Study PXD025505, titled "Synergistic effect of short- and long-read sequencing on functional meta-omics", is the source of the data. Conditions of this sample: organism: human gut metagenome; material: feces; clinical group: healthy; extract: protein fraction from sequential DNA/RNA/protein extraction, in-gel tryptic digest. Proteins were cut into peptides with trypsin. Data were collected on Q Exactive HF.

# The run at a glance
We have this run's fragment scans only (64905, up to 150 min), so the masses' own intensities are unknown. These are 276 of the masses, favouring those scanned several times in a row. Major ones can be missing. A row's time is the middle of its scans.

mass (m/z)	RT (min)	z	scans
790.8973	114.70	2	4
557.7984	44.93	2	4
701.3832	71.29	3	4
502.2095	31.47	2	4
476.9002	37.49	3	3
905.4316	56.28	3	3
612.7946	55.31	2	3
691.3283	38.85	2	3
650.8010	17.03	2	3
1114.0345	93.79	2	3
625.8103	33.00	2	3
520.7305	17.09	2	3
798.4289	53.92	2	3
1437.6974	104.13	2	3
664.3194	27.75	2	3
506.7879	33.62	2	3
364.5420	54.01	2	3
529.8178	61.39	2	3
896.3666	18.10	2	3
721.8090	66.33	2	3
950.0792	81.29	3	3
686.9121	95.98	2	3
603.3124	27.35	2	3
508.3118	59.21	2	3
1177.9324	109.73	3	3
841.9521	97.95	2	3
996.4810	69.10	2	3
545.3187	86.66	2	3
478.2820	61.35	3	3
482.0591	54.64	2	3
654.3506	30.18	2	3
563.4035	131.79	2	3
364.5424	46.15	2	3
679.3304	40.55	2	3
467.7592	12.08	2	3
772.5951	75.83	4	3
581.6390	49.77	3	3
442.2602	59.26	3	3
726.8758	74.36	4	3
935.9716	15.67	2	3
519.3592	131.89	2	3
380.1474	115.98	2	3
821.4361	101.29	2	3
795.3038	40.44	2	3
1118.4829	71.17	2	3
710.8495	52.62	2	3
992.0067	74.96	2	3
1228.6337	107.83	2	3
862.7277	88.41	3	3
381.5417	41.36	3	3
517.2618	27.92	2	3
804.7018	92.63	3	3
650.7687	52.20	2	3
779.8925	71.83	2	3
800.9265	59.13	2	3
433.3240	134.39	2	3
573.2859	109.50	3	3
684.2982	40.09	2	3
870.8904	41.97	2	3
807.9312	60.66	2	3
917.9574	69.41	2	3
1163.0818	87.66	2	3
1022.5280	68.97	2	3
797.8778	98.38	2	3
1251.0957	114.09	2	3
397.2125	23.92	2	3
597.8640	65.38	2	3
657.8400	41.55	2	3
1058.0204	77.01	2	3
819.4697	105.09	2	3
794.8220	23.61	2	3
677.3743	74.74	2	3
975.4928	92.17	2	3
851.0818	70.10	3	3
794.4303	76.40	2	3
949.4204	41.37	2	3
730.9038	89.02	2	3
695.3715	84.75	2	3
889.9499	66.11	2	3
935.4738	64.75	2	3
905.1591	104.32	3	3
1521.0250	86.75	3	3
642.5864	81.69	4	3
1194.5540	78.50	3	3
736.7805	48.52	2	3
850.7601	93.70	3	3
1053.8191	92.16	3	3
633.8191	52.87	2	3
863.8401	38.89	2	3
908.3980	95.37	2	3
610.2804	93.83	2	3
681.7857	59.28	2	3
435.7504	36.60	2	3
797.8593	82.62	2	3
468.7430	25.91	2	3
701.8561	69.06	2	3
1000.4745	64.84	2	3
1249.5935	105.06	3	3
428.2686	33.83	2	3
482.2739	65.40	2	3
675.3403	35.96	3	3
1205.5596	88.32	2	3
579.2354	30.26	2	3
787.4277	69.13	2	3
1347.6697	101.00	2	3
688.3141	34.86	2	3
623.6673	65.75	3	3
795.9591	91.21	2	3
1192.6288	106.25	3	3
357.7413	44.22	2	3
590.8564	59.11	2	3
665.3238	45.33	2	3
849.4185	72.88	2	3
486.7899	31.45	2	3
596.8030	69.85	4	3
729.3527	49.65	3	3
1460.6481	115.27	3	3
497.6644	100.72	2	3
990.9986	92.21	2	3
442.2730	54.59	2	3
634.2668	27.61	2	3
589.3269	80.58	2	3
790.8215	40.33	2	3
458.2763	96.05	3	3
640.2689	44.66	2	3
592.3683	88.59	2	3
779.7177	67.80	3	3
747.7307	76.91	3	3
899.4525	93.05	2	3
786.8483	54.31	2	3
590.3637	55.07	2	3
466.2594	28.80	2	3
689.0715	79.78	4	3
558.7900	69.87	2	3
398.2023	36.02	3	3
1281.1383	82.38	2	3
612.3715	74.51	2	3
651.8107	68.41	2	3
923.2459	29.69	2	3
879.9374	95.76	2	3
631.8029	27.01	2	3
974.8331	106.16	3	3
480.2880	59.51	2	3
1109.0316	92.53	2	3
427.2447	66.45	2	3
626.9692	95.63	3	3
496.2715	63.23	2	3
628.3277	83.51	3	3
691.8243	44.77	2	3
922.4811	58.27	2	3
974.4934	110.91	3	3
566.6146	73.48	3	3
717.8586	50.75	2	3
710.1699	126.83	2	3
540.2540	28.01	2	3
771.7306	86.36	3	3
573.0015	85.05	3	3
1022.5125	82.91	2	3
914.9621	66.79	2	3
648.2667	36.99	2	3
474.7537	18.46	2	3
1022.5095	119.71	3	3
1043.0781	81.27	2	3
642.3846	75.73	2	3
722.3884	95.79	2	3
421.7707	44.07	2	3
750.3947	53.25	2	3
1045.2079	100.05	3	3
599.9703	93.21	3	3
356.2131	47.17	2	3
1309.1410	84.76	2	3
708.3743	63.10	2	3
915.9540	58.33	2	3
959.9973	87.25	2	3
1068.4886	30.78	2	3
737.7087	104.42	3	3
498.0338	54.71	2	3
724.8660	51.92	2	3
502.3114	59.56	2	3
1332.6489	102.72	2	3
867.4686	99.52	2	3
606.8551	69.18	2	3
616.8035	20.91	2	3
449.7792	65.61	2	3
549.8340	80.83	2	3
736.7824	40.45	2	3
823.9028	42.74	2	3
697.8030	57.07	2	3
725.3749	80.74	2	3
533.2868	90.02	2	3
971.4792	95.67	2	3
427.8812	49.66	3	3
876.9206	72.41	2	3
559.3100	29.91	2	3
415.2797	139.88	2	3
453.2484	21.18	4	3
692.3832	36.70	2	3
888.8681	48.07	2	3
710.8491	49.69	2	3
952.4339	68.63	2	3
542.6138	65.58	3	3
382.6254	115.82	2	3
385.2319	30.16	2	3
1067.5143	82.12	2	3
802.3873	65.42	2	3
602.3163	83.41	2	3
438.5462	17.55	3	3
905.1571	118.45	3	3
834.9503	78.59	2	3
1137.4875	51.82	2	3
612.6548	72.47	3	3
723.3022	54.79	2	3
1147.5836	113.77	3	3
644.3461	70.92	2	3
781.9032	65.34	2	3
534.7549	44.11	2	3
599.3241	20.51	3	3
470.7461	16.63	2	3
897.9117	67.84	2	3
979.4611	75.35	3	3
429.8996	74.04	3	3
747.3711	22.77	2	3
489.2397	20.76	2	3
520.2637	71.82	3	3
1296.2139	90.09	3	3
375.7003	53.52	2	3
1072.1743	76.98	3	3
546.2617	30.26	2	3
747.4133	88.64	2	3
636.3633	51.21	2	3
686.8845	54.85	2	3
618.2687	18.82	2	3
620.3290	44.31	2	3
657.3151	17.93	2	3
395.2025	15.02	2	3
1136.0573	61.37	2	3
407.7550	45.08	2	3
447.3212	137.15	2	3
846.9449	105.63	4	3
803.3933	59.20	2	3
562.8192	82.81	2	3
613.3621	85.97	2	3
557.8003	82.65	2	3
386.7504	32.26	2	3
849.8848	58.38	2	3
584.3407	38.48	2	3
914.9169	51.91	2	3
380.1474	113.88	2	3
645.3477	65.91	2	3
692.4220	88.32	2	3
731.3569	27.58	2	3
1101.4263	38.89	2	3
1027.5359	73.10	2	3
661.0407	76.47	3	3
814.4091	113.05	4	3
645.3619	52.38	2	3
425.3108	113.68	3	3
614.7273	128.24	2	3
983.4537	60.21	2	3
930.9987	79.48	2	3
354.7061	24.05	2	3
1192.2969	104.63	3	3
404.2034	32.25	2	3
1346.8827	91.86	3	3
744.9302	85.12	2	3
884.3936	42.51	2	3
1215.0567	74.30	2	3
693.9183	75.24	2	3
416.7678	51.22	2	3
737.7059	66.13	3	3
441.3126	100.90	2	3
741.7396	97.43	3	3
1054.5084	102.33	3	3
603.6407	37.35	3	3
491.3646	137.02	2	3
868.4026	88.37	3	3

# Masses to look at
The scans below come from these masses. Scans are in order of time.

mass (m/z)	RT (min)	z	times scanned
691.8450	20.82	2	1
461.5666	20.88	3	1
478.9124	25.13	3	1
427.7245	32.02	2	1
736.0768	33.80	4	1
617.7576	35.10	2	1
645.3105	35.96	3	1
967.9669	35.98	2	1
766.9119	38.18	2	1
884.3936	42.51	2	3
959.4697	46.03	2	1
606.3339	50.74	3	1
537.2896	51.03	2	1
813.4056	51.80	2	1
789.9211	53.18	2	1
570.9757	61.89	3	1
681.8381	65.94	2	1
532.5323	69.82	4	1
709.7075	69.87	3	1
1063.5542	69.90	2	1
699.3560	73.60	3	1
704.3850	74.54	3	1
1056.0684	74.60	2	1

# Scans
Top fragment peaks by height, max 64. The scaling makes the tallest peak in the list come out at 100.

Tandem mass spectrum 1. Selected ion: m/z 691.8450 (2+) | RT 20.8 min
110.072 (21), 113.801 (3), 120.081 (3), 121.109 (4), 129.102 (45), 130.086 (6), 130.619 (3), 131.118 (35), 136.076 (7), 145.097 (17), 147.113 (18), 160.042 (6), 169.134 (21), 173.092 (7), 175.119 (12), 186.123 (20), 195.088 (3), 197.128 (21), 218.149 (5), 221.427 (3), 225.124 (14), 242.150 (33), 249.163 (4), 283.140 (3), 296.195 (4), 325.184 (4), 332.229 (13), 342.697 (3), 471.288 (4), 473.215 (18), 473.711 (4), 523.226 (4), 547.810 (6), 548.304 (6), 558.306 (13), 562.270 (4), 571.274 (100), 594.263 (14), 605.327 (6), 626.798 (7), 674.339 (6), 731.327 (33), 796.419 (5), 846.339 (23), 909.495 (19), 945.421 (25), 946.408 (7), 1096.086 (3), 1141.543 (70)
Ions assigned:
175.119: y1
523.226: y4
594.263: y5
731.327: y6
945.421: y8
473.215: y8^2
1141.543: y10
571.274: y10^2
242.150: b2
562.270: y10-H2O^2
626.798: y11-NH3^2
225.124: b2-NH3
145.097: internal AT-CO
169.134: internal PV-CO
173.092: internal AT
197.128: internal PV
296.195: internal PVV
110.072: imm. H
Top hit: LQPVVDHATC(cam)SR
Reliability: 99%

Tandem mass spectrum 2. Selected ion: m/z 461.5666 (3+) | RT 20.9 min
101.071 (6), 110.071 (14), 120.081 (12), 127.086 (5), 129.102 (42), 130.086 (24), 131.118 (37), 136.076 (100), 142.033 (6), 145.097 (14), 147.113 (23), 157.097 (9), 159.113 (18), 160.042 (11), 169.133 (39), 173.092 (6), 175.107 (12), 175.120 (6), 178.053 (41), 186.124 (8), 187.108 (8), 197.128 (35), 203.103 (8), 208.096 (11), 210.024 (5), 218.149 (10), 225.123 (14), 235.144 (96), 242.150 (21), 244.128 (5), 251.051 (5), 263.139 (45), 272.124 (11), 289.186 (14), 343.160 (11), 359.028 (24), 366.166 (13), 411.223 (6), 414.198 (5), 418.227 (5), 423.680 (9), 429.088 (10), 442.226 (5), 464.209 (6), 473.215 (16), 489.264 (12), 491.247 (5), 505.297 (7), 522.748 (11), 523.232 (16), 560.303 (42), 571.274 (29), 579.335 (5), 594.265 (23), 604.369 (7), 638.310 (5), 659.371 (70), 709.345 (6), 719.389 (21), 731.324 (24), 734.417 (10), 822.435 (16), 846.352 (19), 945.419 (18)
The same neutral mass as scan 1, at another charge and at about the same time. Recurring here: that scan's b2, y1, y4, y5, y6, y8, y8^2 and y10^2.
Ions assigned:
175.120: y1
523.232: y4
594.265: y5
731.324: y6
366.166: y6^2
846.352: y7
423.680: y7^2
945.419: y8
473.215: y8^2
522.748: y9^2
571.274: y10^2
242.150: b2
464.209: y8-H2O^2
225.123: b2-NH3
411.223: internal PVVD
101.071: imm. Q
110.071: imm. H
Top hit: LQPVVDHATC(cam)SR
Reliability: 99%

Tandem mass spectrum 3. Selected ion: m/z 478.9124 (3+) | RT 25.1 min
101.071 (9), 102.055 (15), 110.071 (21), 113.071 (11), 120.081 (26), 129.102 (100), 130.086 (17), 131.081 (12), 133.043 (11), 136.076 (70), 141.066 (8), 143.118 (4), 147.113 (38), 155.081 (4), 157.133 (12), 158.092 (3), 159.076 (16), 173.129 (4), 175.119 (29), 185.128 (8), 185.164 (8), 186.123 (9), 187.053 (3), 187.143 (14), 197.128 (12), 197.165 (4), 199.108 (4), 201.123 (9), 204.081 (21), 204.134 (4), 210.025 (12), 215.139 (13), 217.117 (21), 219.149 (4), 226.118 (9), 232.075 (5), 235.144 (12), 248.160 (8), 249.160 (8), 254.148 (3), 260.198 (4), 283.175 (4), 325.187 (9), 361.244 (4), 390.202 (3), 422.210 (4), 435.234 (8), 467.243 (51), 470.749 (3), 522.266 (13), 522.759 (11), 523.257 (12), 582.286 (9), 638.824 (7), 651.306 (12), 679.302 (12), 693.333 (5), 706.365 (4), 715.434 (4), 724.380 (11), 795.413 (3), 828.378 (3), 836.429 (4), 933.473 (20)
Ions assigned:
175.119: y1
435.234: y3
522.266: y4
651.306: y5
390.202: y6^2
836.429: y7
933.473: y8
467.243: y8^2
582.286: y10^2
638.824: y11^2
159.076: b2
158.092: y1-NH3
522.759: y9-H2O^2
523.257: y9-NH3^2
141.066: b2-H2O
254.148: b3-H2O
131.081: a2
283.175: internal PGK
102.055: imm. E
136.076: imm. Y
Top hit: GTLTEPGKESPYR
Reliability: 99%

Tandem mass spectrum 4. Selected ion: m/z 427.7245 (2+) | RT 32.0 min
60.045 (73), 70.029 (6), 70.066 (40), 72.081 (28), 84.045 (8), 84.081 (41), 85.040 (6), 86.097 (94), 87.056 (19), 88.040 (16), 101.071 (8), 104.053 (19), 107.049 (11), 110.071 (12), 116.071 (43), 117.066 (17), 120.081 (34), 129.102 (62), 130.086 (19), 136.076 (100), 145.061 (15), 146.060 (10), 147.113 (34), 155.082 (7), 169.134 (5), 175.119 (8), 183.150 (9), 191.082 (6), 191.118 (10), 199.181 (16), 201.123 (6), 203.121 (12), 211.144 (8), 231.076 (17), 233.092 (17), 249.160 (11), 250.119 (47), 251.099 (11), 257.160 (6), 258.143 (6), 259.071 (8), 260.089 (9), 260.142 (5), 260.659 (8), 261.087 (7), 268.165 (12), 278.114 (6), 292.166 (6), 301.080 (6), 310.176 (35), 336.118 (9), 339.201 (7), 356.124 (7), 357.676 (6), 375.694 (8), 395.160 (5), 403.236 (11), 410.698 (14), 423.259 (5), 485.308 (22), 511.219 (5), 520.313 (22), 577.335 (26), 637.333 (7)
Ions assigned:
147.113: y1
310.176: y2
423.259: y3
520.313: y4
260.659: y4^2
577.335: y5
278.114: b2
129.102: y1-H2O
130.086: y1-NH3
292.166: y2-H2O
261.087: b2-NH3
87.056: a1
250.119: a2
268.165: internal GPL
70.066: imm. P
84.081: imm. K-NH3
86.097: imm. L/I
136.076: imm. Y
Top hit: NYGPLYK
Reliability: 98%

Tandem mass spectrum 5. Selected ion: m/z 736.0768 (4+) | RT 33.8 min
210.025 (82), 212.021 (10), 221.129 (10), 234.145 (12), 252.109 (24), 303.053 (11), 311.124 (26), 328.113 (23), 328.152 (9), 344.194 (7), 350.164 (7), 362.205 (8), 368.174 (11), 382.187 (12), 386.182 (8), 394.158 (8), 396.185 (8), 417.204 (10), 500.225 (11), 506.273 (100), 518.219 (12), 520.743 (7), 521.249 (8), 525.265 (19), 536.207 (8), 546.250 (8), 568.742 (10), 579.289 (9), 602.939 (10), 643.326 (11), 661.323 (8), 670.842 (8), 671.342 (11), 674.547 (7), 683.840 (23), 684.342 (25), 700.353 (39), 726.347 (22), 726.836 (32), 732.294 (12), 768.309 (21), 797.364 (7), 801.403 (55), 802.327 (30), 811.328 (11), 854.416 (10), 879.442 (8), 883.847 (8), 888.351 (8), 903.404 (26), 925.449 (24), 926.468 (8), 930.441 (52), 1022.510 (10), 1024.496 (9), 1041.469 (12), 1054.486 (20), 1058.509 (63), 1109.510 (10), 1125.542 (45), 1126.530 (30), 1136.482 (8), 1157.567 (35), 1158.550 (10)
Ions assigned:
506.273: y4
643.326: y5
700.353: y6
801.403: y7
930.441: y8
1058.509: y9
1157.567: y10
579.289: y10^2
797.364: y14^2
903.404: y16^2
386.182: b3
500.225: b4
396.185: b7^2
518.219: b9^2
1136.482: b10
568.742: b10^2
732.294: b13^2
811.328: b15^2
1041.469: y9-NH3
520.743: y9-H2O^2
521.249: y9-NH3^2
368.174: b3-H2O
802.327: b15-H2O^2
883.847: b16-H2O^2
221.129: a2
252.109: internal HN
328.113: internal PDD
536.207: internal PGHED
Top hit: FTHNPGHEDTPDDASYVQETGHPAYR
Reliability: 99%

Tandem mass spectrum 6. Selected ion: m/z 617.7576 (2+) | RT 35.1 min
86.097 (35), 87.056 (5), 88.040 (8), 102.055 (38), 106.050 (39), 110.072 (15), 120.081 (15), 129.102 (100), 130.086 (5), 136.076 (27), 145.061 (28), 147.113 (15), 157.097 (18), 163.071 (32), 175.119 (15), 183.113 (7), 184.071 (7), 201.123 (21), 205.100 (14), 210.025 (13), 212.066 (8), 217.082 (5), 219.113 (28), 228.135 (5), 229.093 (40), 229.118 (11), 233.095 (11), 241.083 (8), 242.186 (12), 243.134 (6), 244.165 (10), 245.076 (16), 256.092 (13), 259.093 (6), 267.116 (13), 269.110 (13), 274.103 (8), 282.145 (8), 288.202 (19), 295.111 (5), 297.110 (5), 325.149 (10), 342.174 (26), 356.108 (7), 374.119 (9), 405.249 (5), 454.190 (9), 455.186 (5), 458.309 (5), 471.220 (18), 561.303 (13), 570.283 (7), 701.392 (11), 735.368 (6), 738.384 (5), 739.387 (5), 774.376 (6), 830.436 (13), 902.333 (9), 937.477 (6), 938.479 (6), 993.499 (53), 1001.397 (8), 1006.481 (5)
Ions assigned:
106.050: y1
163.071: y2
229.093: b2
342.174: b3
471.220: b4
570.283: b5
88.040: y1-H2O
145.061: y2-H2O
274.103: y3-H2O
212.066: b2-NH3
325.149: b3-NH3
454.190: b4-NH3
87.056: a1
356.108: internal EDE-H2O
374.119: internal EDE
86.097: imm. L/I
102.055: imm. E
Top hit: NNLEVEDEEGS
Reliability: 99%

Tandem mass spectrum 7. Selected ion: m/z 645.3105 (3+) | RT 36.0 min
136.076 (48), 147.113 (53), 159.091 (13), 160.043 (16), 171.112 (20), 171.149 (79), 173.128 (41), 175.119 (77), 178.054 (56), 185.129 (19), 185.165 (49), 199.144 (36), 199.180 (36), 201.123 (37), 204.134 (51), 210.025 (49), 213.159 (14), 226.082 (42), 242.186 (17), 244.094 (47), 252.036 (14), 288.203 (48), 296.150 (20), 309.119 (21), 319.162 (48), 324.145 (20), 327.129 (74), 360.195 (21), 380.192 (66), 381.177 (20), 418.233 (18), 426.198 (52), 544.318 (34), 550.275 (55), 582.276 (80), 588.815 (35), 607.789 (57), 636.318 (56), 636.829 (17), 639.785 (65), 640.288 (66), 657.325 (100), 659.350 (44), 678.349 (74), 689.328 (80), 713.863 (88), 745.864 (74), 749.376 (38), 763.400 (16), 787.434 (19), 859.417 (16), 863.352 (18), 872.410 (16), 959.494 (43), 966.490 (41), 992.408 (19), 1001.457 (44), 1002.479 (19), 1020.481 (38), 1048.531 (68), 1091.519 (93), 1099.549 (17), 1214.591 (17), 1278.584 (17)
Ions assigned:
175.119: y1
360.195: y3
544.318: y5
659.350: y6
787.434: y7
959.494: y9
582.276: y11^2
1278.584: y12
639.785: y12^2
689.328: y13^2
745.864: y14^2
244.094: b2
1099.549: y11-CH4SO
550.275: y11-CH4SO^2
607.789: y12-CH4SO^2
657.325: y13-CH4SO^2
713.863: y14-CH4SO^2
226.082: b2-H2O
327.129: b3-H2O
426.198: b4-H2O
640.288: y12^2 isotope
Top hit: ENTVIVDGM(ox)GDKDAIANR
Reliability: 90%

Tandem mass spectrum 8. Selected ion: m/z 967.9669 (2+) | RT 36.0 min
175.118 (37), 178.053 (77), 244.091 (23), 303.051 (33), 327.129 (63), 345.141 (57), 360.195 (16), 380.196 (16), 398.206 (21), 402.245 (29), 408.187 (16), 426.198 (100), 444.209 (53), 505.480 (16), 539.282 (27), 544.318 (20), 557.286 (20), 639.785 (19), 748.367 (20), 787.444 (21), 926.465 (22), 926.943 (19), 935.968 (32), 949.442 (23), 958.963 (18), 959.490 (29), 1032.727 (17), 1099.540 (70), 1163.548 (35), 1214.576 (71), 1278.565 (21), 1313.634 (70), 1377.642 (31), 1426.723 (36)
Ions assigned:
175.118: y1
360.195: y3
544.318: y5
787.444: y7
959.490: y9
1163.548: y11
1278.565: y12
639.785: y12^2
1377.642: y13
244.091: b2
345.141: b3
444.209: b4
557.286: b5
1099.540: y11-CH4SO
1214.576: y12-CH4SO
1313.634: y13-CH4SO
1426.723: y14-CH4SO
327.129: b3-H2O
426.198: b4-H2O
539.282: b5-H2O
958.963: p-NH3^2
Top hit: ENTVIVDGM(ox)GDKDAIANR via the M+1 peak
Reliability: 99%

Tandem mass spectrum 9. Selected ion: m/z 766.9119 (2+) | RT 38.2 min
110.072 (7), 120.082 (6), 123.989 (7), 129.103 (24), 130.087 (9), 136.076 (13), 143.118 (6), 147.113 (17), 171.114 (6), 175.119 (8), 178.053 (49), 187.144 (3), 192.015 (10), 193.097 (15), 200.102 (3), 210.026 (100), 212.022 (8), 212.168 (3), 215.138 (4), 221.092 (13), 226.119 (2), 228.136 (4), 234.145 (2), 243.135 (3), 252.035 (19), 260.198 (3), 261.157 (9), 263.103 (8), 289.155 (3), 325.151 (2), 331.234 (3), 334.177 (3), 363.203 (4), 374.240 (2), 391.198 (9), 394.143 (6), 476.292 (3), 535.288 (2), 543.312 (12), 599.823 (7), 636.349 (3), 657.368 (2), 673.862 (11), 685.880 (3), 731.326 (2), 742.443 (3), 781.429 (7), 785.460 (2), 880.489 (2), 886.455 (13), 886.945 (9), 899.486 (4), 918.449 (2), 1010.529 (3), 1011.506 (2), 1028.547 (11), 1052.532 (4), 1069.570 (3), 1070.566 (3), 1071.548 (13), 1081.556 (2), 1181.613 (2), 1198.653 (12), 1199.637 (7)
Ions assigned:
147.113: y1
260.198: y2
331.234: y3
543.312: y5
785.460: y7
899.486: y8
1028.547: y9
1198.653: y11
599.823: y11^2
221.092: b2
334.177: b3
391.198: b4
129.103: y1-H2O
130.087: y1-NH3
1010.529: y9-H2O
1011.506: y9-NH3
1181.613: y11-NH3
193.097: a2
363.203: a4
136.076: imm. Y
Top hit: GYIGIENNKPDAIK via the M+1 peak
Reliability: 99%

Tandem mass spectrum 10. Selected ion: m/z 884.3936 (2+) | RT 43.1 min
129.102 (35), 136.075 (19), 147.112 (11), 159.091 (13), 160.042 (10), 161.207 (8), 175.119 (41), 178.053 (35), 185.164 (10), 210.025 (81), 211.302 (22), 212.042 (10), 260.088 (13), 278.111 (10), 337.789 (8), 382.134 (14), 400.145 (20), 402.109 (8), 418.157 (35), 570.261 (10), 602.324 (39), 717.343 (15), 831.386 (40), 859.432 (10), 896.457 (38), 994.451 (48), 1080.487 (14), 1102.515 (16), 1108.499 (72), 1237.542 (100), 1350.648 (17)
Ions assigned:
175.119: y1
602.324: y5
717.343: y6
831.386: y7
994.451: y8
1108.499: y9
1237.542: y10
1350.648: y11
418.157: b5
400.145: b5-H2O
260.088: internal SGD
278.111: internal NY
136.075: imm. Y
Top hit: TGSGDIENYNDAT(fo)QVR
Reliability: 85%

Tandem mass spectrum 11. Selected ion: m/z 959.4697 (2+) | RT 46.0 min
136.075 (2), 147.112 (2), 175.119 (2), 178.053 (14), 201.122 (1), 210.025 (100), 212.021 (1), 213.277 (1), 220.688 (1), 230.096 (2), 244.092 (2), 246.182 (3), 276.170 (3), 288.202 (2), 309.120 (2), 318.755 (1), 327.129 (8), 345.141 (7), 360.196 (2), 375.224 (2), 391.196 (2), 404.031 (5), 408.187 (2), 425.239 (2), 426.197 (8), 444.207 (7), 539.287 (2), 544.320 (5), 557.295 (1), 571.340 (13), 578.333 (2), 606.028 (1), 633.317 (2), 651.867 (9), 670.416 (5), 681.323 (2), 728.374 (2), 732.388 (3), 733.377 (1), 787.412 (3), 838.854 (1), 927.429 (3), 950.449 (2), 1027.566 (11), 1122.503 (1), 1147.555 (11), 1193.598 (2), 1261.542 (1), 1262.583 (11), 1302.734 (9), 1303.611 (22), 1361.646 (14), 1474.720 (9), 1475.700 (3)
Against scan 7, the neutral mass is about 15.98 Da lighter. Shared peaks include scan 7's b2, y1, y3 and y5. Shifted by that mass, divided by the ion's charge: that scan's y12 to 1262.583, y13^2 to 681.323.
Ions assigned:
175.119: y1
360.196: y3
544.320: y5
1147.555: y11
1262.583: y12
1361.646: y13
681.323: y13^2
1474.720: y14
787.412: y15^2
244.092: b2
345.141: b3
444.207: b4
557.295: b5
327.129: b3-H2O
426.197: b4-H2O
539.287: b5-H2O
Top hit: ENTVIVDGMGDKDAIANR
Reliability: 99%

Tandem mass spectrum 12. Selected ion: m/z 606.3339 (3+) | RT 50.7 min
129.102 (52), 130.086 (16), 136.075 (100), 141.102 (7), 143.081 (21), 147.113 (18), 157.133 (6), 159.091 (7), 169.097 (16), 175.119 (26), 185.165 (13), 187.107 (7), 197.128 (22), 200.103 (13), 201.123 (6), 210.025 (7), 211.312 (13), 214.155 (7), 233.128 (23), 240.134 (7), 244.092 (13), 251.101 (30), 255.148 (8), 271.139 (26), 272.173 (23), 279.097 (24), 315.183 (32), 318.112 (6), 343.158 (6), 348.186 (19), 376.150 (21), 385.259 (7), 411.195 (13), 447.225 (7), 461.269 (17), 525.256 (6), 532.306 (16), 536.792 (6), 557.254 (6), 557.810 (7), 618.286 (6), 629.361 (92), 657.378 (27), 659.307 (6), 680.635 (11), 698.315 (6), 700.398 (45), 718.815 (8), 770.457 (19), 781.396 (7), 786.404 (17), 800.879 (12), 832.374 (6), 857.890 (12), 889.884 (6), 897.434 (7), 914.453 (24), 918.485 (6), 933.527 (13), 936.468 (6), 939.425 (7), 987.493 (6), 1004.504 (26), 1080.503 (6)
Ions assigned:
147.113: y1
348.186: y3
461.269: y4
532.306: y5
629.361: y6
315.183: y6^2
700.398: y7
1004.504: b8
129.102: y1-H2O
130.086: y1-NH3
240.134: internal APA
343.158: internal VNE
136.075: imm. Y
Top hit: LKEQYVNEIAPALNSK
Reliability: 90%

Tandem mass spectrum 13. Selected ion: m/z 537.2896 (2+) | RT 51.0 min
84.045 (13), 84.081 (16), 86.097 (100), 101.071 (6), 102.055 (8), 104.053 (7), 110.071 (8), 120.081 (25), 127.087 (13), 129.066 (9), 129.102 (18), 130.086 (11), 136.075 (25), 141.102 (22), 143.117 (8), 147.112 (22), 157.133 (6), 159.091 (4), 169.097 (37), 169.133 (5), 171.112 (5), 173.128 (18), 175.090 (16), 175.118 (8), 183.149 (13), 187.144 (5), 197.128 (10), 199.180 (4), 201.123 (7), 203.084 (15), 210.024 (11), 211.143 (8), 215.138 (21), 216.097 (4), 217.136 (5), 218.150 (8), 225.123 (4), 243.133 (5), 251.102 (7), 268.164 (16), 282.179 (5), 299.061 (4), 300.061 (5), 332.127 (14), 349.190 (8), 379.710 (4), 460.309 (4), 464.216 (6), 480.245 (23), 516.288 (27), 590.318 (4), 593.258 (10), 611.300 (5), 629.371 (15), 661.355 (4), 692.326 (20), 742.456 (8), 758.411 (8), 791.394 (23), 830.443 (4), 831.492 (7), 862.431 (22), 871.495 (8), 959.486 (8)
Ions assigned:
147.112: y1
218.150: y2
349.190: y3
464.216: y4
593.258: y5
692.326: y6
791.394: y7
862.431: y8
959.486: y9
480.245: y9^2
211.143: b2
282.179: b3
129.102: y1-H2O
130.086: y1-NH3
201.123: y2-NH3
183.149: a2
268.164: internal PAV
611.300: internal PAVVED
84.045: imm. E-H2O
84.081: imm. K-NH3
86.097: imm. L/I
102.055: imm. E
104.053: imm. M
Top hit: IPAVVEDMAK via the M+1 peak
Reliability: 90%
Another precursor seems to contribute: AMELIGGNLR, 2+, precursor 537.29. Ions: y1 175.118, b2 203.084, b3 332.127, y5 516.288, y6 629.371, y7 742.456, y8 871.495

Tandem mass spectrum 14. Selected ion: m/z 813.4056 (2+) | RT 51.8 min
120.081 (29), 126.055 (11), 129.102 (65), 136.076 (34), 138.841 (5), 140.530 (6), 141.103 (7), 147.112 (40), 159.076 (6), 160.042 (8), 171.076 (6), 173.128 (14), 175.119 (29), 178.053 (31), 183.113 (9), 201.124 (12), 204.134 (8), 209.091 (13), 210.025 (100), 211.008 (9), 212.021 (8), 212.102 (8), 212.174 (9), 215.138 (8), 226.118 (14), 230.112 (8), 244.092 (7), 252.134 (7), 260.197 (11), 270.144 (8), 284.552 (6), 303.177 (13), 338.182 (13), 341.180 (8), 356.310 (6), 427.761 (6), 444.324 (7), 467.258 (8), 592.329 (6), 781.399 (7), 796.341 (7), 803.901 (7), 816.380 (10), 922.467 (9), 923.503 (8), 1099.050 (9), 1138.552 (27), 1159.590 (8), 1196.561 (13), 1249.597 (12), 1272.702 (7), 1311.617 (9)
Ions assigned: nothing assigned
Top hit: none found

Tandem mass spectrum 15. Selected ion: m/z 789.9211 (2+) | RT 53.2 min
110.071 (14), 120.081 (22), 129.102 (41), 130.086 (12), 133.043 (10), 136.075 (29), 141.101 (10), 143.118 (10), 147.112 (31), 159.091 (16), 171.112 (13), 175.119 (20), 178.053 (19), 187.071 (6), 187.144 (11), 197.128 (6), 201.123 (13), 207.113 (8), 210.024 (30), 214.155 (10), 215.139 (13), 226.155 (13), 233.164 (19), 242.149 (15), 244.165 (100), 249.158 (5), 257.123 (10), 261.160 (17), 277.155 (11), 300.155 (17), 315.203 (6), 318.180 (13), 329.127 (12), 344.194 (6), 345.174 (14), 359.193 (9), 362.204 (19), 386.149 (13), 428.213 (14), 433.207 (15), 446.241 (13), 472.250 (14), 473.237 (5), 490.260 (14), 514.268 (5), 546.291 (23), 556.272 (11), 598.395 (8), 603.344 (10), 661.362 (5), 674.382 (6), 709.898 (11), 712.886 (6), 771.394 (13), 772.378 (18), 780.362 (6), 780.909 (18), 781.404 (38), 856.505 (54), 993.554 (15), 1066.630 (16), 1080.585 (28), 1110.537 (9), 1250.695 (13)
Ions assigned:
175.119: y1
856.505: y8
993.554: y9
1080.585: y10
1250.695: y12
661.362: y13^2
709.898: y14^2
329.127: b3
386.149: b4
133.043: a1
780.909: p-H2O^2
781.404: p-NH3^2
242.149: internal AGI
110.071: imm. H
Top hit: C(cam)PAGISHPMVGLLAR
Reliability: 90%

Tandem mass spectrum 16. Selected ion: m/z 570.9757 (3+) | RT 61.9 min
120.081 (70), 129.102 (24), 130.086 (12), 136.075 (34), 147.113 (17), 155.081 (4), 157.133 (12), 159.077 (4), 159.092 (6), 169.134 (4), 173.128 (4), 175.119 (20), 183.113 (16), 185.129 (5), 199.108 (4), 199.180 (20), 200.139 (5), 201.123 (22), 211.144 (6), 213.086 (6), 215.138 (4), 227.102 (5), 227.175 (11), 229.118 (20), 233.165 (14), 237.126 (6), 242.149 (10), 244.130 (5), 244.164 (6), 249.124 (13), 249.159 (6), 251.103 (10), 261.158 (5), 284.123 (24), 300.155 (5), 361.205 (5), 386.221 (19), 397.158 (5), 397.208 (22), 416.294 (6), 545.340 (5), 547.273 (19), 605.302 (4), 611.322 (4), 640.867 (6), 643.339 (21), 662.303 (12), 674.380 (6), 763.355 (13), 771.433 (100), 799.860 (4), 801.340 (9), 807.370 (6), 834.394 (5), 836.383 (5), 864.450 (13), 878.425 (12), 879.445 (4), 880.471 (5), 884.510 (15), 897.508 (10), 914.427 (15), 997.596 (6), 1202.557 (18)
Ions assigned:
147.113: y1
416.294: y3
545.340: y4
674.380: y5
771.433: y6
386.221: y6^2
884.510: y7
997.596: y8
640.867: y11^2
229.118: b2
129.102: y1-H2O
130.086: y1-NH3
200.139: y3-NH3^2
201.123: a2
284.123: internal PGE
300.155: internal GEL
397.208: internal PGEL
Top hit: LDSNPGELIPEELRK via the M+1 peak
Reliability: 98%

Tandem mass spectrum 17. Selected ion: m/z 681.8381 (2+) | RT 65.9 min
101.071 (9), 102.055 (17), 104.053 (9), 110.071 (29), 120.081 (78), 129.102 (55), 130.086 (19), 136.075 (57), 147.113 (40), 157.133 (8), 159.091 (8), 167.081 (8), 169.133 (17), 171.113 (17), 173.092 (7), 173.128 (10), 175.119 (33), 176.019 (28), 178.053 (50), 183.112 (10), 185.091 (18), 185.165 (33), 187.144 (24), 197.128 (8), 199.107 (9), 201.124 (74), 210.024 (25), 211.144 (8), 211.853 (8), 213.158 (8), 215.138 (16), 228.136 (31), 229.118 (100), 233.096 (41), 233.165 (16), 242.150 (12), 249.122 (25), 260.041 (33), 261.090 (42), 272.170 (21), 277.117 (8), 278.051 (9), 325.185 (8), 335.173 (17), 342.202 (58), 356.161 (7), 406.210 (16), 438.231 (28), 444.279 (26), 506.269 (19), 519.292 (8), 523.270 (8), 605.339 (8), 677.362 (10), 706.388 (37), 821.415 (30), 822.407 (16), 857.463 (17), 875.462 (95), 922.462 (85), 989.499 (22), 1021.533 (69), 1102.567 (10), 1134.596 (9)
Ions assigned:
147.113: y1
335.173: y3
406.210: y4
519.292: y5
677.362: y7
875.462: y9
438.231: y9^2
989.499: y10
1102.567: y11
261.090: b2
129.102: y1-H2O
130.086: y1-NH3
857.463: y9-H2O
356.161: b3-H2O
102.055: a1
233.096: a2
242.150: internal LAG
325.185: internal LNP
104.053: imm. M
Top hit: EMLNPTSALAGMK
Reliability: 90%

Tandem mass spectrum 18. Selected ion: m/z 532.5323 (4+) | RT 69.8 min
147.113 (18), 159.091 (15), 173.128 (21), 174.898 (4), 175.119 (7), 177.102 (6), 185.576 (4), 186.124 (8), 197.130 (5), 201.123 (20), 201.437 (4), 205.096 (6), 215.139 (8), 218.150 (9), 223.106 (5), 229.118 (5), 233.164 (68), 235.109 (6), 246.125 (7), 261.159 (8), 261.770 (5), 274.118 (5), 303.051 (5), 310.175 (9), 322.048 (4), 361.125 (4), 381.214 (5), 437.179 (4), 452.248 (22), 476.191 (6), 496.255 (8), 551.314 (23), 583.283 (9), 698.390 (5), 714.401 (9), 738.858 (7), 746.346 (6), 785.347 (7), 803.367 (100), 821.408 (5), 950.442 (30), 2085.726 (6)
Ions assigned:
147.113: y1
218.150: y2
381.214: y3
452.248: y4
551.314: y5
186.124: b2
738.858: b13^2
201.123: y2-NH3
223.106: b4-NH3^2
Top hit: GKEFEEGKLTLEDVVAYAK via the M+1 peak
Reliability: 65%
Close rivals: GKEFEDGKLTLEDLVAYAK via the M+1 peak [25%]

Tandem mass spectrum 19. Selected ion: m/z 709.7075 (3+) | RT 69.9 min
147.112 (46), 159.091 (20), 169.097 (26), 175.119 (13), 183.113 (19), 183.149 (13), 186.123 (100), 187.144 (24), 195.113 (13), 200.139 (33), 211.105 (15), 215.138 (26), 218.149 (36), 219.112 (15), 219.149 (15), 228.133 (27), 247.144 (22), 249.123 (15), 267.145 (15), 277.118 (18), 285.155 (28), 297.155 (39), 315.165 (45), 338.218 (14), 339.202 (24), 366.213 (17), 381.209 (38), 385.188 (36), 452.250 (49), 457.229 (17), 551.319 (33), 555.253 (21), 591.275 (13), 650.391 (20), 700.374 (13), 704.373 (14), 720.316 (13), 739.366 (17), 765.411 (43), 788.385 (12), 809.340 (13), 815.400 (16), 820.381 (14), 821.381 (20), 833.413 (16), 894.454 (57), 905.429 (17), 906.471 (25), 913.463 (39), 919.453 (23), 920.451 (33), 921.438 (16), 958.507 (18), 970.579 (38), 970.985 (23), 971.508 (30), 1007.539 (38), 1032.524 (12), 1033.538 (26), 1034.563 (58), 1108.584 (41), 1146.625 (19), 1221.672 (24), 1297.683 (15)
Ions assigned:
147.112: y1
218.149: y2
381.209: y3
452.250: y4
551.319: y5
650.391: y6
765.411: y7
894.454: y8
1007.539: y9
1108.584: y10
1221.672: y11
906.471: y16^2
970.985: y17^2
186.123: b2
315.165: b3
591.275: b5
720.316: b6
905.429: b8
200.139: y2-H2O
169.097: b2-NH3
297.155: b3-H2O
187.144: internal LT-CO
215.138: internal LT
249.123: internal EF-CO
277.118: internal EF
457.229: internal LEDV
Top hit: GKEFEEGKLTLEDVVAYAK via the M+1 peak
Reliability: 99%

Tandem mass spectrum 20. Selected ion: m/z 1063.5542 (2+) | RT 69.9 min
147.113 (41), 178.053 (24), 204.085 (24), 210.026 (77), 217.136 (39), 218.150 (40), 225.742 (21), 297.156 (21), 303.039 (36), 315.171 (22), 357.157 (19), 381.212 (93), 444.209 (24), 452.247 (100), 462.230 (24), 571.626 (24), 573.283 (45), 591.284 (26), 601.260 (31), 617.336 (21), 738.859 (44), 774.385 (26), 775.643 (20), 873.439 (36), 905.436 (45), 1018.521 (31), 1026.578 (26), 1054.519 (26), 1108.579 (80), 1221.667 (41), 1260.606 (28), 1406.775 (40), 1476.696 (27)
Ions assigned:
147.113: y1
218.150: y2
381.212: y3
452.247: y4
1108.579: y10
1221.667: y11
1406.775: y13
315.171: b3
462.230: b4
591.284: b5
905.436: b8
1018.521: b9
1476.696: b13
738.859: b13^2
873.439: b16^2
297.156: b3-H2O
444.209: internal EEGK
Top hit: GKEFEEGKLTLEDVVAYAK
Reliability: 99%

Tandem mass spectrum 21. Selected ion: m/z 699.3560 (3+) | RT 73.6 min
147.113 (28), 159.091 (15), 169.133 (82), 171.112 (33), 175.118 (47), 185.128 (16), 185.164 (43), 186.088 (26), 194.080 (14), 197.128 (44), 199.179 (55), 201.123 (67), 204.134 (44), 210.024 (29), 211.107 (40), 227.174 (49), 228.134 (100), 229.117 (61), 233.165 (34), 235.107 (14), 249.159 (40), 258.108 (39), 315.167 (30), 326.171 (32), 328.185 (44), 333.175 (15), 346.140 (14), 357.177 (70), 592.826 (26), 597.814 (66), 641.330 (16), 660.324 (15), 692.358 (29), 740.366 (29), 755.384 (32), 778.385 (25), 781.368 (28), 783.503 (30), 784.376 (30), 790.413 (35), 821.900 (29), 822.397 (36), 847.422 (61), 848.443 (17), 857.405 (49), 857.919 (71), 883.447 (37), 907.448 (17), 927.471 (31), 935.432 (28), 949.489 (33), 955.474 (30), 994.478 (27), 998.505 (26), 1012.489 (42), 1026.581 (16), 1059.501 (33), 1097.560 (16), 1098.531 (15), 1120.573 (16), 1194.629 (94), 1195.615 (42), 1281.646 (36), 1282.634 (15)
Ions assigned:
147.113: y1
204.134: y2
333.175: y3
790.413: y7
927.471: y8
998.505: y9
1097.560: y10
1194.629: y11
597.814: y11^2
1281.646: y12
641.330: y12^2
755.384: y14^2
228.134: b2
357.177: b3
1098.531: b10
315.167: y3-H2O
211.107: b2-NH3
781.368: b14-H2O^2
346.140: internal VMD
Top hit: VQEVMDLSPVAHLC(cam)AIEGK
Reliability: 99%

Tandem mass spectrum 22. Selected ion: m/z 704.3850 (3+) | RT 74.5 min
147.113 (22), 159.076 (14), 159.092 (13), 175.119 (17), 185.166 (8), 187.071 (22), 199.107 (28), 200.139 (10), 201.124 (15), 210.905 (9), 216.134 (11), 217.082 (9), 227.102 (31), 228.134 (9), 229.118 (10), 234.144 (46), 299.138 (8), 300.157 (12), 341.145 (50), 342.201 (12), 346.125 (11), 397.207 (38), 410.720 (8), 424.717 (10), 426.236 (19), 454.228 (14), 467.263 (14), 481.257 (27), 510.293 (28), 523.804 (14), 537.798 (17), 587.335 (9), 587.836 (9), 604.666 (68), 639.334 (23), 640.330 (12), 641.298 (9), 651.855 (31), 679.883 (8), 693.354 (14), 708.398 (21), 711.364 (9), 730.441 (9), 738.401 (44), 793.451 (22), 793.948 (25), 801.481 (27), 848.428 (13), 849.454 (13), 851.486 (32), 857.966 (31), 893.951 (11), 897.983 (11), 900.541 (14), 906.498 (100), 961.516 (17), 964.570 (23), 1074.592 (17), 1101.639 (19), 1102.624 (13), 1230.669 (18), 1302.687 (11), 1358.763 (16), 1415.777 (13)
Ions assigned:
147.113: y1
234.144: y2
199.107: y3^2
510.293: y4
639.334: y5
738.401: y6
851.486: y7
964.570: y8
1101.639: y9
1230.669: y10
1358.763: y11
679.883: y11^2
793.451: y13^2
906.498: y15^2
604.666: y15^3
187.071: b2
300.157: b3
397.207: b4
857.966: b15^2
216.134: y2-H2O
897.983: y15-NH3^2
849.454: b15-NH3^2
159.076: a2
200.139: internal NI-CO
201.124: internal DI-CO
227.102: internal PE
228.134: internal NI
229.118: internal DI
341.145: internal PEN
342.201: internal IVE
454.228: internal IPEN
711.364: internal PENIKE
793.948: y13^2 isotope
Top hit: ADIPENIKEHLIVELYSK
Reliability: 99%

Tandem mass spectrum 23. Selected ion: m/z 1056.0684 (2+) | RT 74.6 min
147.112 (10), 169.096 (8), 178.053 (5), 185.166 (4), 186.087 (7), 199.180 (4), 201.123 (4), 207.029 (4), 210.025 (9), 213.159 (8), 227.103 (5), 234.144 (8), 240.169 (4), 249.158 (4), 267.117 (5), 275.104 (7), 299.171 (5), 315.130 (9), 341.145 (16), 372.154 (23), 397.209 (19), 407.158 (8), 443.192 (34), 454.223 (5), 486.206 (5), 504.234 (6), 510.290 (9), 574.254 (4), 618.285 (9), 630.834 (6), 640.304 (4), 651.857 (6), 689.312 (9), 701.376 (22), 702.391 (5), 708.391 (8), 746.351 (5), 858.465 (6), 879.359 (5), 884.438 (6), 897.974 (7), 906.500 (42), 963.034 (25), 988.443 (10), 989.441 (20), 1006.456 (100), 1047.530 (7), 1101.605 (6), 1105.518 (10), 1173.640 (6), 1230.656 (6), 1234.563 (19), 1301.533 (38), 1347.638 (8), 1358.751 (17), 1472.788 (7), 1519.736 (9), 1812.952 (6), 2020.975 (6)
The same neutral mass as scan 22, in a different charge state and at about the same time. Shared peaks include that scan's b4, y1, y2, y4, y10, y11 and y15^2.
Ions assigned:
147.112: y1
234.144: y2
510.290: y4
1230.656: y10
1358.751: y11
906.500: y15^2
963.034: y16^2
397.209: b4
640.304: b6
630.834: b11^2
1472.788: b13
897.974: y15-NH3^2
341.145: internal PEN
Top hit: ADIPENIKEHLIVELYSK
Reliability: 99%

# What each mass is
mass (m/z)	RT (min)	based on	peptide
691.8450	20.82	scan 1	LQPVVDHATC(cam)SR
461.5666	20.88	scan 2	LQPVVDHATC(cam)SR
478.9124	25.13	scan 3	GTLTEPGKESPYR
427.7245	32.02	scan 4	NYGPLYK
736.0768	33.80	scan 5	FTHNPGHEDTPDDASYVQETGHPAYR
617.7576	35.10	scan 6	NNLEVEDEEGS
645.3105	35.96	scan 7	ENTVIVDGM(ox)GDKDAIANR
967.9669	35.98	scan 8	ENTVIVDGM(ox)GDKDAIANR via the M+1 peak
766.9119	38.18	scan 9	GYIGIENNKPDAIK via the M+1 peak
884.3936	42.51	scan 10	TGSGDIENYNDAT(fo)QVR
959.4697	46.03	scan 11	ENTVIVDGMGDKDAIANR
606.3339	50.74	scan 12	LKEQYVNEIAPALNSK
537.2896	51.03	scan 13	IPAVVEDMAK via the M+1 peak
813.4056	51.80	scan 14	unknown
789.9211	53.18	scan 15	C(cam)PAGISHPMVGLLAR
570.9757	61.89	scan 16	LDSNPGELIPEELRK via the M+1 peak
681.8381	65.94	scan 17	EMLNPTSALAGMK
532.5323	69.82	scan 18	GKEFEEGKLTLEDVVAYAK via the M+1 peak (uncertain)
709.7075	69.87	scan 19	GKEFEEGKLTLEDVVAYAK via the M+1 peak
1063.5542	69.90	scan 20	GKEFEEGKLTLEDVVAYAK
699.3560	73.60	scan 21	VQEVMDLSPVAHLC(cam)AIEGK
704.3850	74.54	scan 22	ADIPENIKEHLIVELYSK
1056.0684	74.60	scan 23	ADIPENIKEHLIVELYSK